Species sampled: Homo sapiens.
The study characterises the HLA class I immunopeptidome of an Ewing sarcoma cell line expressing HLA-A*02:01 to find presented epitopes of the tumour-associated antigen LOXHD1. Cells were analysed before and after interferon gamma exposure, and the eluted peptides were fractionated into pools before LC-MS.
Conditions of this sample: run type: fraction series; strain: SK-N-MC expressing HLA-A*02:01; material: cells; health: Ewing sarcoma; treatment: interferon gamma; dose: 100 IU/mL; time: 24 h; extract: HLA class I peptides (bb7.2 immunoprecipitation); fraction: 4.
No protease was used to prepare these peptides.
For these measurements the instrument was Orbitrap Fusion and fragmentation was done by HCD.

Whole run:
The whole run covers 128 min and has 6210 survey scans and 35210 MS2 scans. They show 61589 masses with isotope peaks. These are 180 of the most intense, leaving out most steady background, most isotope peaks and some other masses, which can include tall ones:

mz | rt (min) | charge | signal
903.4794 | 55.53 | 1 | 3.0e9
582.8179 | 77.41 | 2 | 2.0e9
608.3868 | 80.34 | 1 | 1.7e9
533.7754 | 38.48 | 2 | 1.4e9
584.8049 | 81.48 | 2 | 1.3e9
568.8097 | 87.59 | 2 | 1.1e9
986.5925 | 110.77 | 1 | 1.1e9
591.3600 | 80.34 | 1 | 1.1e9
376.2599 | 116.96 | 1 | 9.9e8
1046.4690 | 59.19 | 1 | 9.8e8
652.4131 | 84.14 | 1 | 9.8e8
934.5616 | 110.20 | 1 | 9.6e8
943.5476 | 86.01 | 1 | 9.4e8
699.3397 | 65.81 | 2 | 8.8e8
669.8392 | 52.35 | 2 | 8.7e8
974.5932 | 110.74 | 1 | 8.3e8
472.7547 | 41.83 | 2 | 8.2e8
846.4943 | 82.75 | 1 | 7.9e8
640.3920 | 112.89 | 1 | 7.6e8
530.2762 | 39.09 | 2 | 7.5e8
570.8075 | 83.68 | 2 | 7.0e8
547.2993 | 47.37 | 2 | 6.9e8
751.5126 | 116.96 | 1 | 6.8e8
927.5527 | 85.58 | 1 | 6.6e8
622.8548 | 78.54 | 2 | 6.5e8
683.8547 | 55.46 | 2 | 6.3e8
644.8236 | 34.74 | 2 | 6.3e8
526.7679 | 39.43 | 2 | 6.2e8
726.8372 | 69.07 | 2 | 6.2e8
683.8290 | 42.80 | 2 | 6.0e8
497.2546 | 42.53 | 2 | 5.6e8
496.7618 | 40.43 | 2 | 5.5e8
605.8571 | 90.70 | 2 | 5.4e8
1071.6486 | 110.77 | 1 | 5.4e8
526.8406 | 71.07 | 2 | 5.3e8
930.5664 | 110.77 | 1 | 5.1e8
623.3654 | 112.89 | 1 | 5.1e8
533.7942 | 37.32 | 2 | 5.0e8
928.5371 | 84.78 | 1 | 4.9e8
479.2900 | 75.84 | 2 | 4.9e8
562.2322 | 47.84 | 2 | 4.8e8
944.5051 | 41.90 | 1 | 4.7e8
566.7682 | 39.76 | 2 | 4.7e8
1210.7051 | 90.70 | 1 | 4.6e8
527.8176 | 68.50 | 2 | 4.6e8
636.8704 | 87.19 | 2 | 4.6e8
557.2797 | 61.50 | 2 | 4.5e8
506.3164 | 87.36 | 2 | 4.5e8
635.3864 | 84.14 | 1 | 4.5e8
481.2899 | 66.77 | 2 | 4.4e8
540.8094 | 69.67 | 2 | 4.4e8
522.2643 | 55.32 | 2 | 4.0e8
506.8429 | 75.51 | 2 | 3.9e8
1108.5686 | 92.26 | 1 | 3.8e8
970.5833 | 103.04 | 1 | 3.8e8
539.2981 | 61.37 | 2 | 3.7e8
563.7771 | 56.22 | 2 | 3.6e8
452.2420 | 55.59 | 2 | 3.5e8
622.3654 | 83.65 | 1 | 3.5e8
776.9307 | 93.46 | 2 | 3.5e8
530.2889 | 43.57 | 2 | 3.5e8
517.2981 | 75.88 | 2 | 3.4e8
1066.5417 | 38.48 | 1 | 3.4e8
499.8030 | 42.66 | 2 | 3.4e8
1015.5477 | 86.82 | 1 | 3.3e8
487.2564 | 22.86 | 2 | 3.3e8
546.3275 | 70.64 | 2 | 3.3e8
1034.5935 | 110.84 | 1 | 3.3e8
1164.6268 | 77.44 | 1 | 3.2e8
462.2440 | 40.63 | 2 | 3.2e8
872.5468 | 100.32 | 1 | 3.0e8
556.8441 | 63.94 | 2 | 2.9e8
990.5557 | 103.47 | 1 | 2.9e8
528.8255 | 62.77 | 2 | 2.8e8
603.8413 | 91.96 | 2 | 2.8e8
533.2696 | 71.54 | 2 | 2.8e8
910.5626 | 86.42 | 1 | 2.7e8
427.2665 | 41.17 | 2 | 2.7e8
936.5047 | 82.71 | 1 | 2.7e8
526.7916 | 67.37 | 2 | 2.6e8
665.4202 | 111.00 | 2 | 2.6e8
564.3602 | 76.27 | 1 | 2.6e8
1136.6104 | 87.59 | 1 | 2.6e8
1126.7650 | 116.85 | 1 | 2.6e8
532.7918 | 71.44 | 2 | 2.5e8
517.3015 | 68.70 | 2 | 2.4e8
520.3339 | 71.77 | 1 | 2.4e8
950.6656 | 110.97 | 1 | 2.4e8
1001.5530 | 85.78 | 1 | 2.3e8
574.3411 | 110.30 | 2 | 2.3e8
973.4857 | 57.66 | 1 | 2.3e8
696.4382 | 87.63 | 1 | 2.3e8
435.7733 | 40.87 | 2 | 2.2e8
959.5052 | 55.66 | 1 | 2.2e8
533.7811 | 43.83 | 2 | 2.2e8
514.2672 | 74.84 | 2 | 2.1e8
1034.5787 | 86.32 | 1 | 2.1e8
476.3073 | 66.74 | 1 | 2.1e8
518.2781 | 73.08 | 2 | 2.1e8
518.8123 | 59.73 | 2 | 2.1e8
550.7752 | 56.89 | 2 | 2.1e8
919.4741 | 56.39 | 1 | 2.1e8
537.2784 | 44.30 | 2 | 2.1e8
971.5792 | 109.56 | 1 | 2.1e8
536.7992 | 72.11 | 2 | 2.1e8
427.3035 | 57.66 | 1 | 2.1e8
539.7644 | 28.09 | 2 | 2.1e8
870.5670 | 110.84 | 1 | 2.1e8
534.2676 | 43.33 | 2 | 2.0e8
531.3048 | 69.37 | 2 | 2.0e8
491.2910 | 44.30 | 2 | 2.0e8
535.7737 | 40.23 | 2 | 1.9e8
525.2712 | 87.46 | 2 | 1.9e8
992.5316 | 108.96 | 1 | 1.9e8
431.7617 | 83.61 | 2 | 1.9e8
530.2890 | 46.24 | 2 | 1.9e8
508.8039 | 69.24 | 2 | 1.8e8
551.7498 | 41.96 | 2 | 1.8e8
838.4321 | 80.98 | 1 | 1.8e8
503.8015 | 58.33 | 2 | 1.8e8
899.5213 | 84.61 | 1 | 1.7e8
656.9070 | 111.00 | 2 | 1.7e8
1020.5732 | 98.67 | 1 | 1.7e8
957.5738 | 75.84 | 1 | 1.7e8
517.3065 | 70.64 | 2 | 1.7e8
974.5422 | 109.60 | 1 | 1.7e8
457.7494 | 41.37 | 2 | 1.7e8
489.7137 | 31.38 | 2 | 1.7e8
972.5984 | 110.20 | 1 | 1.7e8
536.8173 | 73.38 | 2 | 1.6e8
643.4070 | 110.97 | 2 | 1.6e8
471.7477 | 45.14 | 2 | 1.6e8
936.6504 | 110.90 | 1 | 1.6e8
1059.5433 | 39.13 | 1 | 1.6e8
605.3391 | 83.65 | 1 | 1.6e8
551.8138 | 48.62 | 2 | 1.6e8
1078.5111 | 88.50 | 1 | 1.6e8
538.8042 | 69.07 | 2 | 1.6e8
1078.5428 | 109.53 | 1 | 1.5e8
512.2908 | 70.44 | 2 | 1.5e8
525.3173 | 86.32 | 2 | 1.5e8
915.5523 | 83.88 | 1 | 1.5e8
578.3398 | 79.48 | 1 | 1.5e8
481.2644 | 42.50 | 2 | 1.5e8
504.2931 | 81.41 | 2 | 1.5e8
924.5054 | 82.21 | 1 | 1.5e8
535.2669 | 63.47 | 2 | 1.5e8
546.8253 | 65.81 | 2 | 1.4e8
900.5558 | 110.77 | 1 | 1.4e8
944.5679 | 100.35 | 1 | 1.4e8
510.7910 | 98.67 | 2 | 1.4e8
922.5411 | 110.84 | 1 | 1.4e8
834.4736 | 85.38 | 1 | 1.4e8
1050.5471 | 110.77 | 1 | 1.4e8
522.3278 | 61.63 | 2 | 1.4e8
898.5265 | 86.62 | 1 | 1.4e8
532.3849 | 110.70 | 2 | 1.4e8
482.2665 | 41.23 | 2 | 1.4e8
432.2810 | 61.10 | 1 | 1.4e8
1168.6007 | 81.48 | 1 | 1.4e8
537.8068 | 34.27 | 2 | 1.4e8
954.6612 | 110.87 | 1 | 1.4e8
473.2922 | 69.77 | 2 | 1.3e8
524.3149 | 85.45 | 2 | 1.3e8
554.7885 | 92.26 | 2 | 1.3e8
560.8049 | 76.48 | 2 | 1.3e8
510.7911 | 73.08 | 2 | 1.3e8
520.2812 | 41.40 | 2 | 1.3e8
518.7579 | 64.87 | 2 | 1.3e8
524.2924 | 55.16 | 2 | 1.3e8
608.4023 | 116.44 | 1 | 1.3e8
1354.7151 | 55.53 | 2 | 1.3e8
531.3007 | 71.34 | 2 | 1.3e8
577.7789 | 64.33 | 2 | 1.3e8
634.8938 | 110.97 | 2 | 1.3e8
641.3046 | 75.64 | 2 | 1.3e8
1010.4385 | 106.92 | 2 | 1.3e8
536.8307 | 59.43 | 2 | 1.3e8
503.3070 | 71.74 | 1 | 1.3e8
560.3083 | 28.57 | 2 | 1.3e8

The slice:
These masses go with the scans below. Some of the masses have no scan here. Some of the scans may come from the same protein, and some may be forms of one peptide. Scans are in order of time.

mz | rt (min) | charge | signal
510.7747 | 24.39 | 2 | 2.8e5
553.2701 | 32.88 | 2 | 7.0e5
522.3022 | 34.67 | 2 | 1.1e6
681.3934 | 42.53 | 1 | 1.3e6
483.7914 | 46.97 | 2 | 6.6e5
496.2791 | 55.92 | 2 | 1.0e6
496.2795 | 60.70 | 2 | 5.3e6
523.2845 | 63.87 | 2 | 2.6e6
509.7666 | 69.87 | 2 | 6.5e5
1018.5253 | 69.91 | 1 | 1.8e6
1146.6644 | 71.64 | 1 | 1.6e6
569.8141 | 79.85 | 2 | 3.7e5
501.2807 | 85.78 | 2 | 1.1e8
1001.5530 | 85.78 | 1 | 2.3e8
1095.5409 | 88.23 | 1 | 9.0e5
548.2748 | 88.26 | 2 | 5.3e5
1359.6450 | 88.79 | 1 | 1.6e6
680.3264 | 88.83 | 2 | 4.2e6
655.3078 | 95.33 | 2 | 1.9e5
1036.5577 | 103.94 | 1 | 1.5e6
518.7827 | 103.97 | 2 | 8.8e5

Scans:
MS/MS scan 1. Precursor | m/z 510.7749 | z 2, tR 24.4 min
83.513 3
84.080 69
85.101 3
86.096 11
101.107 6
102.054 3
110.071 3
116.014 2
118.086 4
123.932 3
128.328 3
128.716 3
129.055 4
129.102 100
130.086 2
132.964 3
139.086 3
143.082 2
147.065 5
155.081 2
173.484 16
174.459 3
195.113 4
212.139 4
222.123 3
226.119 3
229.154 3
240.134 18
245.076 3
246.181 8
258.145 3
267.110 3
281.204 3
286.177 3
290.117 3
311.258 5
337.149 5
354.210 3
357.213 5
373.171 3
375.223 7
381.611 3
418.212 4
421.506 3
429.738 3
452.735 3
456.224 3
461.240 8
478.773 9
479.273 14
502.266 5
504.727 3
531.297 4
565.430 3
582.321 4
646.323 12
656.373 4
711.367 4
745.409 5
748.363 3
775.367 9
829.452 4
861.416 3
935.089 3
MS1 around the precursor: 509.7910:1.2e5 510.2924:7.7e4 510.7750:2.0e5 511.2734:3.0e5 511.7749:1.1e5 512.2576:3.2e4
Fragment annotation: 118.086 -> y1, 246.181 -> y2, 375.223 -> y3, 745.409 -> y7, 418.212 -> b4, 531.297 -> b5, 646.323 -> b6, 775.367 -> b7, 229.154 -> y2-NH3, 357.213 -> y3-H2O, 212.139 -> b2-CH4SO, 582.321 -> b6-CH4SO, 711.367 -> b7-CH4SO, 101.107 -> a1, 478.773 -> precursor-CH4SO(2+), 502.266 -> precursor-NH3(2+), 84.080 -> K-NH3 immonium, 86.096 -> L/I immonium, 102.054 -> E immonium
Ranked matches:
  KM[+15.9949]AAIDEKV [0.99]

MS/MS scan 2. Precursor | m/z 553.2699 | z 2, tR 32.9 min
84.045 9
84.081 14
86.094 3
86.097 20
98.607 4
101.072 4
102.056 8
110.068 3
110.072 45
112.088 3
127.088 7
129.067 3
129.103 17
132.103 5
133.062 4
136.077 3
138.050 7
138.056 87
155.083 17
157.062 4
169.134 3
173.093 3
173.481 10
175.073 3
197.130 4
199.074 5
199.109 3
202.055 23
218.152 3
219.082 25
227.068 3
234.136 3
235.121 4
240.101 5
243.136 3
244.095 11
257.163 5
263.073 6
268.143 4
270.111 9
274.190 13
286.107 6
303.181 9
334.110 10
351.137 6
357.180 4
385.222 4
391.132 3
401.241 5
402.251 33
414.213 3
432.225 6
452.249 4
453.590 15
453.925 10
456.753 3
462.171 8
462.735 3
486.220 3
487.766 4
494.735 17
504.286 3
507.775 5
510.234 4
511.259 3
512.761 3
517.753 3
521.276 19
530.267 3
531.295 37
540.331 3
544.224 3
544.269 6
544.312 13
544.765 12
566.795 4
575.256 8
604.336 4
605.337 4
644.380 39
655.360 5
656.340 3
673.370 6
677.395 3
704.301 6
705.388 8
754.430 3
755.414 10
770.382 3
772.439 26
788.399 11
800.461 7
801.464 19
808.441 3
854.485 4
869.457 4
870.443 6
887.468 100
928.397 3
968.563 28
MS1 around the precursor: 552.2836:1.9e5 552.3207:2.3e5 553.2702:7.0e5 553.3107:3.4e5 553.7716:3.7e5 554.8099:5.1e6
Fragment annotation: 274.190 -> y2, 402.251 -> y3, 531.295 -> y4, 644.380 -> y5, 772.439 -> y6, 887.468 -> y7, 517.753 -> y8(2+), 219.082 -> b2, 334.110 -> b3, 462.171 -> b4, 575.256 -> b5, 704.301 -> b6, 494.735 -> b8(2+), 257.163 -> y2-NH3, 385.222 -> y3-NH3, 754.430 -> y6-H2O, 755.414 -> y6-NH3, 869.457 -> y7-H2O, 870.443 -> y7-NH3, 155.083 -> b2-CH4SO, 270.111 -> b3-CH4SO, 511.259 -> b5-CH4SO, 486.220 -> b8-NH3(2+), 521.276 -> precursor-CH4SO(2+), 544.269 -> precursor-H2O(2+), 544.765 -> precursor-NH3(2+), 357.180 -> int(DQL), 391.132 -> int(M[+15.9949]DQ), 414.213 -> int(EQR), 84.045 -> E-H2O immonium, 86.097 -> L/I immonium, 101.072 -> Q immonium, 102.056 -> E immonium, 112.088 -> R-NH3 immonium
Ranked matches:
  AM[+15.9949]DQLEQRV [0.99]

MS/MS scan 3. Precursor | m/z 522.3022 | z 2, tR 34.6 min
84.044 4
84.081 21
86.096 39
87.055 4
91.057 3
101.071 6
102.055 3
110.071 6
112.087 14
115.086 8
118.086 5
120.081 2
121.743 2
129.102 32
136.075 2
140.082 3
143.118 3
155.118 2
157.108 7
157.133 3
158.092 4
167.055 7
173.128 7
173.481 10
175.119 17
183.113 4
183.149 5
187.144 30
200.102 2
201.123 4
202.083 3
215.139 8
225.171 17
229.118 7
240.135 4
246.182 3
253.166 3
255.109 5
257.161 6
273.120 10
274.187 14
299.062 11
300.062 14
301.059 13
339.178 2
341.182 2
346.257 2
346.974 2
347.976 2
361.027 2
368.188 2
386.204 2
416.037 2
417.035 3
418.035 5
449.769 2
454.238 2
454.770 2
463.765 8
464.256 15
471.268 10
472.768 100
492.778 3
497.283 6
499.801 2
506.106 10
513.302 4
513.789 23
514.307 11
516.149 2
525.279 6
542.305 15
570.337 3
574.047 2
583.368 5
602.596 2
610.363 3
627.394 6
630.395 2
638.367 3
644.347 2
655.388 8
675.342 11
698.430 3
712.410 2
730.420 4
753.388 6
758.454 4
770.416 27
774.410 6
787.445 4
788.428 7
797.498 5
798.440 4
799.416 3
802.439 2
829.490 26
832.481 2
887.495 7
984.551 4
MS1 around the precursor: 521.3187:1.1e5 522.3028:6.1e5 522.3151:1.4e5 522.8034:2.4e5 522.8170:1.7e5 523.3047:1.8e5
Fragment annotation: 118.086 -> y1, 274.187 -> y2, 774.410 -> y7, 887.495 -> y8, 471.268 -> b4, 542.305 -> b5, 655.388 -> b6, 770.416 -> b7, 463.765 -> b8(2+), 257.161 -> y2-NH3, 253.166 -> b2-NH3, 454.238 -> b4-NH3, 525.279 -> b5-NH3, 638.367 -> b6-NH3, 753.388 -> b7-NH3, 514.307 -> a5, 627.394 -> a6, 513.789 -> precursor-NH3(2+), 255.109 -> int(SNA-H2O), 273.120 -> int(SNA), 386.204 -> int(ISNA), 86.096 -> L/I immonium, 87.055 -> N immonium, 112.087 -> R-NH3 immonium
Ranked matches:
  RISNAIDRV [0.99]
Likely co-fragmented peptide: TLAQRVKEV (2+), giving 215.139 -> b2, 570.337 -> b5, 630.395 -> y5, 758.454 -> y6, 797.498 -> b7, 829.490 -> y7

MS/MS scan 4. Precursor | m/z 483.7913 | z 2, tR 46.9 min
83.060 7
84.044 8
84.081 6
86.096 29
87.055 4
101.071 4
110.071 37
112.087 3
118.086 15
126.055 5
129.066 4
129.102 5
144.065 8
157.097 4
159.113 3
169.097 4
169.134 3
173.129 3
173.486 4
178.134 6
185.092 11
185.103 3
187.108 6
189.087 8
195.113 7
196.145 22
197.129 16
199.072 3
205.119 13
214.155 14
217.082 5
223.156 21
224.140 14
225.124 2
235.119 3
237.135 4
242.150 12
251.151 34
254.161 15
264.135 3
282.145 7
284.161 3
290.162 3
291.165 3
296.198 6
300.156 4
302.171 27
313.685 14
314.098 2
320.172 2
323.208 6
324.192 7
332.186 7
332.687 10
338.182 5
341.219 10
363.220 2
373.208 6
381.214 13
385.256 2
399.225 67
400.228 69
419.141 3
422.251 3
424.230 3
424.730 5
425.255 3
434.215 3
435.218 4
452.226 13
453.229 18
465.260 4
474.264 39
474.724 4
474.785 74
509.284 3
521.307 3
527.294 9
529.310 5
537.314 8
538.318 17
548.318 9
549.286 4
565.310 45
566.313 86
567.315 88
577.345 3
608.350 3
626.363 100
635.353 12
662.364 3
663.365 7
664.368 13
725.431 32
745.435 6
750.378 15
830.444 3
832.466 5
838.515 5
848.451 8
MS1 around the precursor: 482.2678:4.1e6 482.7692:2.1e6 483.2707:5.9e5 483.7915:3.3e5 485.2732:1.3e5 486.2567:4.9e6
Fragment annotation: 118.086 -> y1, 205.119 -> y2, 373.208 -> y4, 529.310 -> y5, 626.363 -> y6, 313.685 -> y6(2+), 725.431 -> y7, 363.220 -> y7(2+), 838.515 -> y8, 242.150 -> b2, 341.219 -> b3, 425.255 -> b8(2+), 187.108 -> y2-H2O, 608.350 -> y6-H2O, 224.140 -> b2-H2O, 225.124 -> b2-NH3, 323.208 -> b3-H2O, 324.192 -> b3-NH3, 577.345 -> b5-NH3, 745.435 -> b7-NH3, 832.466 -> b8-NH3, 101.071 -> a1, 214.155 -> a2, 474.785 -> precursor-H2O(2+), 422.251 -> int(PRPA), 509.284 -> int(PRPAS), 84.044 -> Q-NH3 immonium, 86.096 -> L/I immonium, 112.087 -> R-NH3 immonium
Ranked matches:
  QLVPRPASV [0.99]
Likely co-fragmented peptide: HLSNIPPSV (2+), giving 251.151 -> b2, 302.171 -> y3, 338.182 -> b3, 399.225 -> y4, 452.226 -> b4, 565.310 -> b5, 662.364 -> b6

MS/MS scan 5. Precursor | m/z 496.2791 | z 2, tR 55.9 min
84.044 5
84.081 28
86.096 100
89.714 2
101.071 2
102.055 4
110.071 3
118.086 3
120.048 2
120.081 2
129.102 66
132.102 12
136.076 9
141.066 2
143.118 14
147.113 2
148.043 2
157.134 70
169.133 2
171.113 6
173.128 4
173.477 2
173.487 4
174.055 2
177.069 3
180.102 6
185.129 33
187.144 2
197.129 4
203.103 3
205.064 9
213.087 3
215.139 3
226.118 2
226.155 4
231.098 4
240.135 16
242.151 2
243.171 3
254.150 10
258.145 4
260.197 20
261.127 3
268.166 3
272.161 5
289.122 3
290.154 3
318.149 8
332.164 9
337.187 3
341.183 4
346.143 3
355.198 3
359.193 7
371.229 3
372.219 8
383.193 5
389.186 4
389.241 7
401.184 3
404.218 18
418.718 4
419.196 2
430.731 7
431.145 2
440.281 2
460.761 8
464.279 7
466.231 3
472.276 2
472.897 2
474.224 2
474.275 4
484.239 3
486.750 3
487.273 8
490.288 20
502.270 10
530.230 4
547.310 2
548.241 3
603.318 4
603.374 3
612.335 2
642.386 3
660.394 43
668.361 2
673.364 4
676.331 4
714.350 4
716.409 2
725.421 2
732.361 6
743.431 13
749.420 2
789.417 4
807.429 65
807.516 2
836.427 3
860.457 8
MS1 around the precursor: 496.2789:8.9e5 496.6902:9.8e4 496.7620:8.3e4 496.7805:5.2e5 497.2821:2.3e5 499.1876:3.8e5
Fragment annotation: 132.102 -> y1, 260.197 -> y2, 389.241 -> y3, 490.288 -> y4, 603.374 -> y5, 660.394 -> y6, 807.429 -> y7, 404.218 -> y7(2+), 460.761 -> y8(2+), 185.129 -> b2, 332.164 -> b3, 389.186 -> b4, 502.270 -> b5, 603.318 -> b6, 732.361 -> b7, 860.457 -> b8, 430.731 -> b8(2+), 243.171 -> y2-NH3, 371.229 -> y3-H2O, 472.276 -> y4-H2O, 642.386 -> y6-H2O, 743.431 -> y7-CH4SO, 789.417 -> y7-H2O, 372.219 -> y7-CH4SO(2+), 268.166 -> b3-CH4SO, 668.361 -> b7-CH4SO, 714.350 -> b7-H2O, 157.134 -> a2, 474.275 -> a5, 464.279 -> precursor-CH4SO(2+), 487.273 -> precursor-H2O(2+), 143.118 -> int(GL-CO), 171.113 -> int(GL), 177.069 -> int(M[+15.9949]G-CO), 187.144 -> int(LT-CO), 197.129 -> int(LT-H2O), 203.103 -> int(TE-CO), 205.064 -> int(M[+15.9949]G), 213.087 -> int(TE-H2O), 215.139 -> int(LT), 231.098 -> int(TE), 240.135 -> int(EK-H2O), 254.150 -> int(GLT-H2O), 258.145 -> int(EK), 261.127 -> int(LM[+15.9949]), 272.161 -> int(GLT), 318.149 -> int(LM[+15.9949]G), 341.183 -> int(TEK-H2O), 359.193 -> int(TEK), 419.196 -> int(M[+15.9949]GLT), 84.044 -> E-H2O immonium, 84.081 -> K-NH3 immonium, 86.096 -> L/I immonium, 102.055 -> E immonium
Ranked matches:
  ALM[+15.9949]GLTEKL [0.99]

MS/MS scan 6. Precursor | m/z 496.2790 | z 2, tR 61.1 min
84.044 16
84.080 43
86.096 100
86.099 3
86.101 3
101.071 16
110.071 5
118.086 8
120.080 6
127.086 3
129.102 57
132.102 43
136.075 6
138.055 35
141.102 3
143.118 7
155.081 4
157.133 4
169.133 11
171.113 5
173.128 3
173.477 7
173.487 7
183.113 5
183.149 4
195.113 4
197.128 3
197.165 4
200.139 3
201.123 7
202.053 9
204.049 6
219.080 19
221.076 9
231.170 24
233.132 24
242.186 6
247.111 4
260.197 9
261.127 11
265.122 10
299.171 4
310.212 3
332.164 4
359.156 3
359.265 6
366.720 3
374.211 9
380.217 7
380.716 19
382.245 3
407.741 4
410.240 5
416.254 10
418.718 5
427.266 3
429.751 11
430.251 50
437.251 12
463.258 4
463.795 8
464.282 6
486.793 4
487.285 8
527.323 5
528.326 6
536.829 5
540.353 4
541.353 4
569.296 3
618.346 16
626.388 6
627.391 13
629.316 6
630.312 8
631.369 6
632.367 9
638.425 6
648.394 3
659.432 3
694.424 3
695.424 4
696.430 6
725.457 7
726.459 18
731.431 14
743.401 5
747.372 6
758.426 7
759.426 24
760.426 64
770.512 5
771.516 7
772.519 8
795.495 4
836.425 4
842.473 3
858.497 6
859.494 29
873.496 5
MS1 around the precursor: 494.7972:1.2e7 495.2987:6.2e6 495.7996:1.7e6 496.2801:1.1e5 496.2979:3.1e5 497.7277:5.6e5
Fragment annotation: 132.102 -> y1, 260.197 -> y2, 359.265 -> y3, 618.346 -> y6, 731.431 -> y7, 261.127 -> b2, 374.211 -> b3, 242.186 -> y2-H2O, 197.128 -> b2-CH4SO, 310.212 -> b3-CH4SO, 569.296 -> b6-CH4SO, 233.132 -> a2, 464.282 -> precursor-CH4SO(2+), 359.156 -> int(GSDV), 84.080 -> K-NH3 immonium, 86.096 -> L/I immonium
Ranked matches:
  M[+15.9949]LIGSDVKL [0.99]
Likely co-fragmented peptide: KAIDVVVM[+15.9949]V (2+), giving 118.086 -> y1, 200.139 -> b2, 265.122 -> y2, 463.258 -> y4, 527.323 -> b5, 626.388 -> b6, 725.457 -> b7

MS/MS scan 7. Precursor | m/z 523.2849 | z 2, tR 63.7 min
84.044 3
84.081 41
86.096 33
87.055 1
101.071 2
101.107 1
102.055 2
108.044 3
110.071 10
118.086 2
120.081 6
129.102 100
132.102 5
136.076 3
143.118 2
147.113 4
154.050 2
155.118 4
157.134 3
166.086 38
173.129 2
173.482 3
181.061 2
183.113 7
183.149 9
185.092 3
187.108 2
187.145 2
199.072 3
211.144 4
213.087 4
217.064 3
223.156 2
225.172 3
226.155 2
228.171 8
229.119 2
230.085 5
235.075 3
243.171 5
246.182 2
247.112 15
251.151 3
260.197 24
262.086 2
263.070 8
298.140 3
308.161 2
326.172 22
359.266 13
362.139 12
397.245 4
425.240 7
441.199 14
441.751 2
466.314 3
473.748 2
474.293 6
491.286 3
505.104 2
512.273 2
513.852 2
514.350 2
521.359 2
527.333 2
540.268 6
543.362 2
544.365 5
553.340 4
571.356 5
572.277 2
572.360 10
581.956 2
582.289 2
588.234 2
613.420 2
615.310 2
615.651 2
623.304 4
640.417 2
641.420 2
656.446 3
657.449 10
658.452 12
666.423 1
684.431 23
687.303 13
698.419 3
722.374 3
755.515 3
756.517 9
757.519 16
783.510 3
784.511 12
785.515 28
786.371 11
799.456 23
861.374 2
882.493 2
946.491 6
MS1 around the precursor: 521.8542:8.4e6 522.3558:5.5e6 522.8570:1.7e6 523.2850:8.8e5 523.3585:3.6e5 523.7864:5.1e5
Fragment annotation: 132.102 -> y1, 260.197 -> y2, 359.266 -> y3, 474.293 -> y4, 684.431 -> y6, 799.456 -> y7, 946.491 -> y8, 473.748 -> y8(2+), 247.112 -> b2, 362.139 -> b3, 572.277 -> b5, 687.303 -> b6, 786.371 -> b7, 243.171 -> y2-NH3, 666.423 -> y6-H2O, 882.493 -> y8-CH4SO, 441.751 -> y8-CH4SO(2+), 183.113 -> b2-CH4SO, 298.140 -> b3-CH4SO, 623.304 -> b6-CH4SO, 722.374 -> b7-CH4SO, 491.286 -> precursor-CH4SO(2+), 326.172 -> int(DPI), 425.240 -> int(PIDV), 441.199 -> int(DPID), 84.081 -> K-NH3 immonium, 86.096 -> L/I immonium, 101.107 -> K immonium
Ranked matches:
  VM[+15.9949]DPIDVKI [0.99]

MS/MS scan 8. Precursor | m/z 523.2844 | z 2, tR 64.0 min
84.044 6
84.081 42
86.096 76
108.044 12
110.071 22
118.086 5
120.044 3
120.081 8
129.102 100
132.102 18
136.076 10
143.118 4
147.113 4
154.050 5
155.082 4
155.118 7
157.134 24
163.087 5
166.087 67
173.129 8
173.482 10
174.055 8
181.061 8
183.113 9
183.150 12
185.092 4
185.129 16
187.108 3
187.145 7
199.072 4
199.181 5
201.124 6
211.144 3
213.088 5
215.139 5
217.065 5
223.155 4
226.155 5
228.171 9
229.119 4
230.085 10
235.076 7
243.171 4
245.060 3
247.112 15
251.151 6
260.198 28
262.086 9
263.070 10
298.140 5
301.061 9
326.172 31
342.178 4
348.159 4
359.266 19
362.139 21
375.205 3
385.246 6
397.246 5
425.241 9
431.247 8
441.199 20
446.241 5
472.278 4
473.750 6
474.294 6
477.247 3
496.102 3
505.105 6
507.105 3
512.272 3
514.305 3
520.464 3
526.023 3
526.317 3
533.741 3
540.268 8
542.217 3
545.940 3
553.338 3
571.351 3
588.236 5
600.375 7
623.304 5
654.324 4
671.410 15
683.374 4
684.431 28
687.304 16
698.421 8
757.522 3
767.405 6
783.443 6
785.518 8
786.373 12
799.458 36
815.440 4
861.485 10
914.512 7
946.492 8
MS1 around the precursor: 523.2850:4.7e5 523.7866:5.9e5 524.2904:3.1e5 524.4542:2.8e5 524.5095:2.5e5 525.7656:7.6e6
Same precursor as scan 7 and at about the same time. Shared peaks include that scan's y1, y2, y3, y4, y6, y7, y8 and y8(2+).
Fragment annotation: 132.102 -> y1, 260.198 -> y2, 359.266 -> y3, 474.294 -> y4, 684.431 -> y6, 799.458 -> y7, 946.492 -> y8, 473.750 -> y8(2+), 247.112 -> b2, 362.139 -> b3, 687.304 -> b6, 786.373 -> b7, 243.171 -> y2-NH3, 183.113 -> b2-CH4SO, 298.140 -> b3-CH4SO, 623.304 -> b6-CH4SO, 326.172 -> int(DPI), 425.241 -> int(PIDV), 441.199 -> int(DPID), 553.338 -> int(PIDVK), 84.081 -> K-NH3 immonium, 86.096 -> L/I immonium
Ranked matches:
  VM[+15.9949]DPIDVKI [0.99]

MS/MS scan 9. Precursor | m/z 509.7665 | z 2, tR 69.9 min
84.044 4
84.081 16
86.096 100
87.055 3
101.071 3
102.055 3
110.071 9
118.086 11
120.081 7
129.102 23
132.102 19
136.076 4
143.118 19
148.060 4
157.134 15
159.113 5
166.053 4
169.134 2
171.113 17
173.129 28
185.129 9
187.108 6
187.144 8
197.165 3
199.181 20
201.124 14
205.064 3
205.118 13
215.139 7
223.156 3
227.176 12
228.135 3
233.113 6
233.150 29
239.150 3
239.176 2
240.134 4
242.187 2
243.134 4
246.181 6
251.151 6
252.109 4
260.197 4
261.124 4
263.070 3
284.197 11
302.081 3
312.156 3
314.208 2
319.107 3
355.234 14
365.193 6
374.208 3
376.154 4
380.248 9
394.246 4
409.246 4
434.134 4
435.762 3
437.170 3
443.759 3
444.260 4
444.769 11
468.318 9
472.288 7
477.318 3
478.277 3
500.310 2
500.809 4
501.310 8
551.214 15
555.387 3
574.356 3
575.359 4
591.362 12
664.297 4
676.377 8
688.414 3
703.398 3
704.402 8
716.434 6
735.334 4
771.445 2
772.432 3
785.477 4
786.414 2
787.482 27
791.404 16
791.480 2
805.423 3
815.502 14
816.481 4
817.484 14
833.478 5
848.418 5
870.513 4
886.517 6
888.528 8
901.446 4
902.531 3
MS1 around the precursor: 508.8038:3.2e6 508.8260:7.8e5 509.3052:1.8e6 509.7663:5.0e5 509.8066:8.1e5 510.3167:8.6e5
Fragment annotation: 118.086 -> y1, 233.113 -> y2, 437.170 -> y4, 551.214 -> y5, 664.297 -> y6, 735.334 -> y7, 848.418 -> y8, 171.113 -> b2, 284.197 -> b3, 355.234 -> b4, 468.318 -> b5, 786.414 -> b8, 901.446 -> b9, 143.118 -> a2, 319.107 -> int(NGM[+15.9949]), 434.134 -> int(NGM[+15.9949]D), 86.096 -> L/I immonium, 87.055 -> N immonium
Ranked matches:
  AVLAINGM[+15.9949]DV [0.99]
Likely co-fragmented peptide: SLLESVQKL (2+), giving 132.102 -> y1, 201.124 -> b2, 260.197 -> y2, 314.208 -> b3, 574.356 -> y5, 703.398 -> y6, 816.481 -> y7

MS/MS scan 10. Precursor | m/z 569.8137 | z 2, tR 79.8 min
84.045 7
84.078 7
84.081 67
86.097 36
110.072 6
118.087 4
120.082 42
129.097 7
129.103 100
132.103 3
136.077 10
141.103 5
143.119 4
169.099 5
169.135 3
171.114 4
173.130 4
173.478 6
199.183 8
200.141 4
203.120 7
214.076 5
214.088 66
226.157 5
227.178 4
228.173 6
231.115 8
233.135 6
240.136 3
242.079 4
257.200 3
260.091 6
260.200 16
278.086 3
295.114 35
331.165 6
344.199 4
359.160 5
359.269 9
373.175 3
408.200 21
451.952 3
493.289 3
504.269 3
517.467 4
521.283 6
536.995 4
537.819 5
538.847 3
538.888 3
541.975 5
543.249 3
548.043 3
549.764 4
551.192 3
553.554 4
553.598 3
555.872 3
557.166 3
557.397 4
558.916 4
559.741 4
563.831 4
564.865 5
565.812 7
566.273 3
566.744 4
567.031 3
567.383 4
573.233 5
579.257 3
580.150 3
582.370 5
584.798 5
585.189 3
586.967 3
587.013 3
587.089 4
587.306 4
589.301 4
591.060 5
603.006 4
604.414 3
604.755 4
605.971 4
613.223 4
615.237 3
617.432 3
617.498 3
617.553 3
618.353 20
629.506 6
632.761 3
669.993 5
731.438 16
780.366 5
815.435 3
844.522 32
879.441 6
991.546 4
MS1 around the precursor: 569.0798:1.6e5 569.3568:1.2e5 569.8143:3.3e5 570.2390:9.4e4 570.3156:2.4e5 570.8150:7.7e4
Relative to scan 6, this peptide measures about 147.07 Da heavier. The peaks in common include that scan's y1, y2, y3, y6 and y7. Moved by the same mass: that scan's b2 to 408.200 (b3 here), b3 to 521.283 (b4 here).
Fragment annotation: 132.103 -> y1, 260.200 -> y2, 359.269 -> y3, 618.353 -> y6, 731.438 -> y7, 844.522 -> y8, 295.114 -> b2, 408.200 -> b3, 521.283 -> b4, 780.366 -> b7, 879.441 -> b8, 504.269 -> b9(2+), 231.115 -> b2-CH4SO, 344.199 -> b3-CH4SO, 815.435 -> b8-CH4SO, 493.289 -> a4, 537.819 -> precursor-CH4SO(2+), 242.079 -> int(GSD-H2O), 260.091 -> int(GSD), 359.160 -> int(GSDV), 373.175 -> int(IGSD), 84.081 -> K-NH3 immonium, 86.097 -> L/I immonium, 120.082 -> F immonium
Ranked matches:
  FM[+15.9949]LIGSDVKL [0.99]

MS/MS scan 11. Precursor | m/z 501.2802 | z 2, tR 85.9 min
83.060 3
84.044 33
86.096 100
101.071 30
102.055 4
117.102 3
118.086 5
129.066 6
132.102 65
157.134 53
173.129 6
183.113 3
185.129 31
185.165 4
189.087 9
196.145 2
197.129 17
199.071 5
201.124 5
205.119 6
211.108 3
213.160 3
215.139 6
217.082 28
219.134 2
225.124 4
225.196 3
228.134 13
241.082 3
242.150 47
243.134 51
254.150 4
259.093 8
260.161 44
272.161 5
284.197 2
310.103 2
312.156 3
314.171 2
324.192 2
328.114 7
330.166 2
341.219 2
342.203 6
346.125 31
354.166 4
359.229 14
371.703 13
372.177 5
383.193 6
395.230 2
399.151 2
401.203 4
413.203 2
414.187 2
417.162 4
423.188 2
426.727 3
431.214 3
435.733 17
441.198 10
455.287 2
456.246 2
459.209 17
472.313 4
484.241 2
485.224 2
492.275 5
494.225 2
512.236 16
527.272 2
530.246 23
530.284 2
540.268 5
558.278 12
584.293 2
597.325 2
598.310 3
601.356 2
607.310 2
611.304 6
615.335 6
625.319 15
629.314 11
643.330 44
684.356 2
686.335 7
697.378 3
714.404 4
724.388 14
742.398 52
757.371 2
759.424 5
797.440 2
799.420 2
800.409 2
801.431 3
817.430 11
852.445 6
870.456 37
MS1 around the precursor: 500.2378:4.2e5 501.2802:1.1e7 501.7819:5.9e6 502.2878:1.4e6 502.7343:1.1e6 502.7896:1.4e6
Fragment annotation: 132.102 -> y1, 260.161 -> y2, 359.229 -> y3, 472.313 -> y4, 601.356 -> y5, 817.430 -> y7, 185.129 -> b2, 272.161 -> b3, 401.203 -> b4, 530.246 -> b5, 643.330 -> b6, 742.398 -> b7, 870.456 -> b8, 242.150 -> y2-H2O, 243.134 -> y2-NH3, 341.219 -> y3-H2O, 342.203 -> y3-NH3, 455.287 -> y4-NH3, 799.420 -> y7-H2O, 800.409 -> y7-NH3, 254.150 -> b3-H2O, 383.193 -> b4-H2O, 512.236 -> b5-H2O, 625.319 -> b6-H2O, 724.388 -> b7-H2O, 852.445 -> b8-H2O, 157.134 -> a2, 615.335 -> a6, 714.404 -> a7, 492.275 -> precursor-H2O(2+), 173.129 -> int(LS-CO), 183.113 -> int(LS-H2O), 185.165 -> int(LV-CO), 189.087 -> int(SE-CO), 199.071 -> int(SE-H2O), 201.124 -> int(LS), 213.160 -> int(LV), 217.082 -> int(SE), 228.134 -> int(VQ), 241.082 -> int(EE-H2O), 259.093 -> int(EE), 312.156 -> int(LSE-H2O), 328.114 -> int(SEE-H2O), 330.166 -> int(LSE), 346.125 -> int(SEE), 354.166 -> int(EEL-H2O), 372.177 -> int(EEL), 459.209 -> int(LSEE), 84.044 -> E-H2O immonium, 86.096 -> L/I immonium, 101.071 -> Q immonium, 102.055 -> E immonium
Ranked matches:
  ALSEELVQL [0.99]

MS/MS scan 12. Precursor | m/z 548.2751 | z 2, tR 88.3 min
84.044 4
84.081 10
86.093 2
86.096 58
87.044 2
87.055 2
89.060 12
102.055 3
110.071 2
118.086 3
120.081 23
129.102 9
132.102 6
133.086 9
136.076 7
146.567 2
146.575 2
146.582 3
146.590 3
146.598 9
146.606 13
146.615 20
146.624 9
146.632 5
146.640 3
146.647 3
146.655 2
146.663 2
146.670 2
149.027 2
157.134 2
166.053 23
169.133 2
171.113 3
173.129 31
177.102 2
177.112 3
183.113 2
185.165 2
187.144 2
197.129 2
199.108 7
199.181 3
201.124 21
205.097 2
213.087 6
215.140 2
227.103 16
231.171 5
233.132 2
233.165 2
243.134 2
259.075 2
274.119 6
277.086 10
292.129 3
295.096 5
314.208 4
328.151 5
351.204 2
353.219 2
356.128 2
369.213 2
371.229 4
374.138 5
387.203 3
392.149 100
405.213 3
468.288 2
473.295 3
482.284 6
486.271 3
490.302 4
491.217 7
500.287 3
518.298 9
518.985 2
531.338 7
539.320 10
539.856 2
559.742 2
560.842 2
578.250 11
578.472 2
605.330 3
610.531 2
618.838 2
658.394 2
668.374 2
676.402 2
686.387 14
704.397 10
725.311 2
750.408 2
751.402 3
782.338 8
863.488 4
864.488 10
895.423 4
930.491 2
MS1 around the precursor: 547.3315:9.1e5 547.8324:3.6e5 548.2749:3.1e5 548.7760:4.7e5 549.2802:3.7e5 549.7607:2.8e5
Fragment annotation: 166.053 -> y1, 295.096 -> y2, 392.149 -> y3, 491.217 -> y4, 578.250 -> y5, 725.311 -> y6, 782.338 -> y7, 895.423 -> y8, 201.124 -> b2, 314.208 -> b3, 371.229 -> b4, 518.298 -> b5, 605.330 -> b6, 704.397 -> b7, 930.491 -> b9, 277.086 -> y2-H2O, 328.151 -> y3-CH4SO, 374.138 -> y3-H2O, 183.113 -> b2-H2O, 353.219 -> b4-H2O, 500.287 -> b5-H2O, 686.387 -> b7-H2O, 173.129 -> a2, 490.302 -> a5, 676.402 -> a7, 169.133 -> int(VP-CO), 171.113 -> int(IG), 177.102 -> int(GF-CO), 197.129 -> int(VP), 199.108 -> int(PE-CO), 205.097 -> int(GF), 227.103 -> int(PE), 274.119 -> int(GFS-H2O), 292.129 -> int(GFS), 405.213 -> int(IGFS), 84.044 -> E-H2O immonium, 86.096 -> L/I immonium, 102.055 -> E immonium, 120.081 -> F immonium
Ranked matches:
  SLIGFSVPEM[+15.9949] [0.99]

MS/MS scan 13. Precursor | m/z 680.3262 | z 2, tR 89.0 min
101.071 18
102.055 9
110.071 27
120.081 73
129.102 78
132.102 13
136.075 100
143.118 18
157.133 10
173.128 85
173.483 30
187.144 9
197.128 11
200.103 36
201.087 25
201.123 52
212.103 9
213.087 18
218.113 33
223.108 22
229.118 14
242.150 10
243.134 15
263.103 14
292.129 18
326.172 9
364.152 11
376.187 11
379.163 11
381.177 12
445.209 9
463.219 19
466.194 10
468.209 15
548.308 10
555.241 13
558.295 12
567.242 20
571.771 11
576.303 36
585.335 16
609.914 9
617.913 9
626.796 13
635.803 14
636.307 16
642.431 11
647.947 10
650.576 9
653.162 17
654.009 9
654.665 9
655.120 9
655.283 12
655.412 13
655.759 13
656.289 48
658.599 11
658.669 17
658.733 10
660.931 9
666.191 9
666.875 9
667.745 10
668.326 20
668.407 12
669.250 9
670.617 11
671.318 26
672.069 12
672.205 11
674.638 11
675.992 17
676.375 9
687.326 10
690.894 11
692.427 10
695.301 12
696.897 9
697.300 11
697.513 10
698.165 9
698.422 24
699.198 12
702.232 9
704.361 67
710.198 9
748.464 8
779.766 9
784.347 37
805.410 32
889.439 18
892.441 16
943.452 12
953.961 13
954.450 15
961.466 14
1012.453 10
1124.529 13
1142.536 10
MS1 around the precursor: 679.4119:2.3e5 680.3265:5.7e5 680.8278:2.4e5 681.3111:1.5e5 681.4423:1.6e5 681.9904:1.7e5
Fragment annotation: 218.113 -> y2, 381.177 -> y3, 468.209 -> y4, 555.241 -> y5, 656.289 -> y6, 784.347 -> y7, 1012.453 -> y9, 201.123 -> b2, 463.219 -> b4, 576.303 -> b5, 704.361 -> b6, 805.410 -> b7, 892.441 -> b8, 1142.536 -> b10, 200.103 -> y2-H2O, 201.087 -> y2-NH3, 364.152 -> y3-NH3, 445.209 -> b4-H2O, 558.295 -> b5-H2O, 961.466 -> b9-H2O, 1124.529 -> b10-H2O, 173.128 -> a2, 548.308 -> a5, 671.318 -> precursor-H2O(2+), 229.118 -> int(DL), 242.150 -> int(LQ), 263.103 -> int(FD), 292.129 -> int(YQ), 376.187 -> int(LFD), 379.163 -> int(SYQ), 466.194 -> int(SSYQ), 101.071 -> Q immonium, 120.081 -> F immonium, 136.075 -> Y immonium
Ranked matches:
  SLFDLQTSSYQA [0.99]

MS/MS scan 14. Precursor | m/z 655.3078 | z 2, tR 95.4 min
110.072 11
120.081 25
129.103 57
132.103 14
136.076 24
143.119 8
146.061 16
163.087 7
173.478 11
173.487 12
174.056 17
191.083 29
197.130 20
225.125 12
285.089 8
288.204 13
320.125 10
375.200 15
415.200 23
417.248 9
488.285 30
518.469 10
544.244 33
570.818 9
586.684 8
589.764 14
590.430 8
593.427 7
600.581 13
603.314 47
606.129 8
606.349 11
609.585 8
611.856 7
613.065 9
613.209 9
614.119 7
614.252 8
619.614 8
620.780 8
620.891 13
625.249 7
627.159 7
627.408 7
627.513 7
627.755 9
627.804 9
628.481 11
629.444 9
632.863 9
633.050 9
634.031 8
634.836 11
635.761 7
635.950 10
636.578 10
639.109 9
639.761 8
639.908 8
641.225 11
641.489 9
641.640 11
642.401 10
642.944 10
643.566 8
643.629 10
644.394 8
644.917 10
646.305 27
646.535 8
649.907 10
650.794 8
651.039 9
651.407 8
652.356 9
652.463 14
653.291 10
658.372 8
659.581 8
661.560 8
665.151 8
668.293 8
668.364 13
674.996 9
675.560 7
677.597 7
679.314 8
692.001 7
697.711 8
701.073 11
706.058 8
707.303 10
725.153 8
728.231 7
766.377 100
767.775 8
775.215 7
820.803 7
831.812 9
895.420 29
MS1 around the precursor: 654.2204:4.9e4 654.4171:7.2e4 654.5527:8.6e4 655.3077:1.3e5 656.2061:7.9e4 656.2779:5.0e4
Fragment annotation: 288.204 -> y2, 417.248 -> y3, 488.285 -> y4, 603.314 -> y5, 766.377 -> y6, 895.420 -> y7, 415.200 -> b3, 544.244 -> b4, 707.303 -> b5, 679.314 -> a5, 646.305 -> precursor-H2O(2+), 136.076 -> Y immonium
Ranked matches:
  EWVEYDAEIR [0.95]

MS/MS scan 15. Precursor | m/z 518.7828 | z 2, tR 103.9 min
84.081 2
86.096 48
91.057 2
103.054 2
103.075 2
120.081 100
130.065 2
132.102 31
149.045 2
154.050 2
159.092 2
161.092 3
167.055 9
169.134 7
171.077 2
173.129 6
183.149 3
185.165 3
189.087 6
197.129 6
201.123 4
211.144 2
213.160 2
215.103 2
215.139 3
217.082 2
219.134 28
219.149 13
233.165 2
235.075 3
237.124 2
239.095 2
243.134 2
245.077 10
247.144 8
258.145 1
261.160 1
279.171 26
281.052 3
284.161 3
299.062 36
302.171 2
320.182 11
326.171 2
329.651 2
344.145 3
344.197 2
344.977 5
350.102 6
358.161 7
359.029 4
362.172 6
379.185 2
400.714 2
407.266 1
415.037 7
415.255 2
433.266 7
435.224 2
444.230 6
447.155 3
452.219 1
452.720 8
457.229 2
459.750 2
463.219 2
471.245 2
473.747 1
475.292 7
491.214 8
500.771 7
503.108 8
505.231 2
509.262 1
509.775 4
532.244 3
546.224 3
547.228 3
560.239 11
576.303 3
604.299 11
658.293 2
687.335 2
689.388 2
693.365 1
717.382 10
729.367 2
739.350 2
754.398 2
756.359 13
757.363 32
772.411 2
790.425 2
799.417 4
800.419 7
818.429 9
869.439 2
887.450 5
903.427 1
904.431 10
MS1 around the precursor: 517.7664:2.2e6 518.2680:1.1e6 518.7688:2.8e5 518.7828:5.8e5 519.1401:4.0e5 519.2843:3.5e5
Fragment annotation: 132.102 -> y1, 219.134 -> y2, 320.182 -> y3, 433.266 -> y4, 790.425 -> y7, 247.144 -> b2, 362.172 -> b3, 491.214 -> b4, 604.299 -> b5, 717.382 -> b6, 818.429 -> b7, 201.123 -> y2-H2O, 302.171 -> y3-H2O, 415.255 -> y4-H2O, 772.411 -> y7-H2O, 800.419 -> b7-H2O, 887.450 -> b8-H2O, 219.149 -> a2, 463.219 -> a4, 576.303 -> a5, 689.388 -> a6, 509.775 -> precursor-H2O(2+), 161.092 -> int(TS-CO), 171.077 -> int(TS-H2O), 189.087 -> int(TS), 197.129 -> int(LT-H2O), 215.103 -> int(VD), 215.139 -> int(LT), 217.082 -> int(DE-CO), 243.134 -> int(EI), 245.077 -> int(DE), 344.145 -> int(VDE), 358.161 -> int(DEI), 457.229 -> int(VDEI), 471.245 -> int(DEIL), 86.096 -> L/I immonium, 120.081 -> F immonium
Ranked matches:
  FVDEILTSL [0.99]
Likely co-fragmented peptide: SM[+15.9949]DPLPVFL (2+), giving 235.075 -> b2, 279.171 -> y2, 350.102 -> b3, 447.155 -> b4, 475.292 -> y4, 560.239 -> b5, 756.359 -> b7, 903.427 -> b8

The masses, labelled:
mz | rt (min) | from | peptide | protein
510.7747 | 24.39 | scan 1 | KM[+15.9949]AAIDEKV | TTC28
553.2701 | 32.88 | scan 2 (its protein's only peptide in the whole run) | AM[+15.9949]DQLEQRV | ING3 (rests on one peptide)
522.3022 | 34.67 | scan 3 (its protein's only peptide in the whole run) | RISNAIDRV | MAP3K4 (rests on one peptide)
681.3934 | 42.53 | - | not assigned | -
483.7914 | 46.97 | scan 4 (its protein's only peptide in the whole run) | QLVPRPASV | KAT2A (rests on one peptide)
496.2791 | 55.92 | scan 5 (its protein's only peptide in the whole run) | ALM[+15.9949]GLTEKL | CYBRD1 (rests on one peptide)
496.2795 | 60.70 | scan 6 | M[+15.9949]LIGSDVKL | TTC28
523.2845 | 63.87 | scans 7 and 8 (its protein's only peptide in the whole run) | VM[+15.9949]DPIDVKI | GPC6 (or a close relative) (rests on one peptide)
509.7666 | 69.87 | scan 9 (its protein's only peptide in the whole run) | AVLAINGM[+15.9949]DV | TRAPPC4 (rests on one peptide)
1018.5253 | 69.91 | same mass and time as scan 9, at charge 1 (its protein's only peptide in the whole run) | AVLAINGM[+15.9949]DV | TRAPPC4 (rests on one peptide)
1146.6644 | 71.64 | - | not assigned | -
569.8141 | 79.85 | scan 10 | FM[+15.9949]LIGSDVKL | TTC28
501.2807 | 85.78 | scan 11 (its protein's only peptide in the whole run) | ALSEELVQL | KIF5B (rests on one peptide)
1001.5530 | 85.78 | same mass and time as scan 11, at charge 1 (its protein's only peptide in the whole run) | ALSEELVQL | KIF5B (rests on one peptide)
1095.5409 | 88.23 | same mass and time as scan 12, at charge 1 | SLIGFSVPEM[+15.9949] | RMI1
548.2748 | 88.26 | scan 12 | SLIGFSVPEM[+15.9949] | RMI1
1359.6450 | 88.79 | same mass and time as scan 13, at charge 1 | SLFDLQTSSYQA | TTC28
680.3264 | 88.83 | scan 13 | SLFDLQTSSYQA | TTC28
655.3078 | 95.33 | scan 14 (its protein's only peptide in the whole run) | EWVEYDAEIR | UGGT2 (rests on one peptide)
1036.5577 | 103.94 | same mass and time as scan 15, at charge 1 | FVDEILTSL | RMI1
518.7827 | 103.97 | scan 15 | FVDEILTSL | RMI1

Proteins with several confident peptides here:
- Scans 1, 6, 10 and 13: 4 peptides of Tetratricopeptide repeat protein 28 (TTC28, Q96AY4). These scans cover residues 1163-1174, 1708-1717 and 2346-2354 of its 2481 residues.
- Scans 12 and 15: 2 peptides of RecQ-mediated genome instability protein 1 (RMI1, Q9H9A7). These scans cover residues 545-561 of its 625 residues.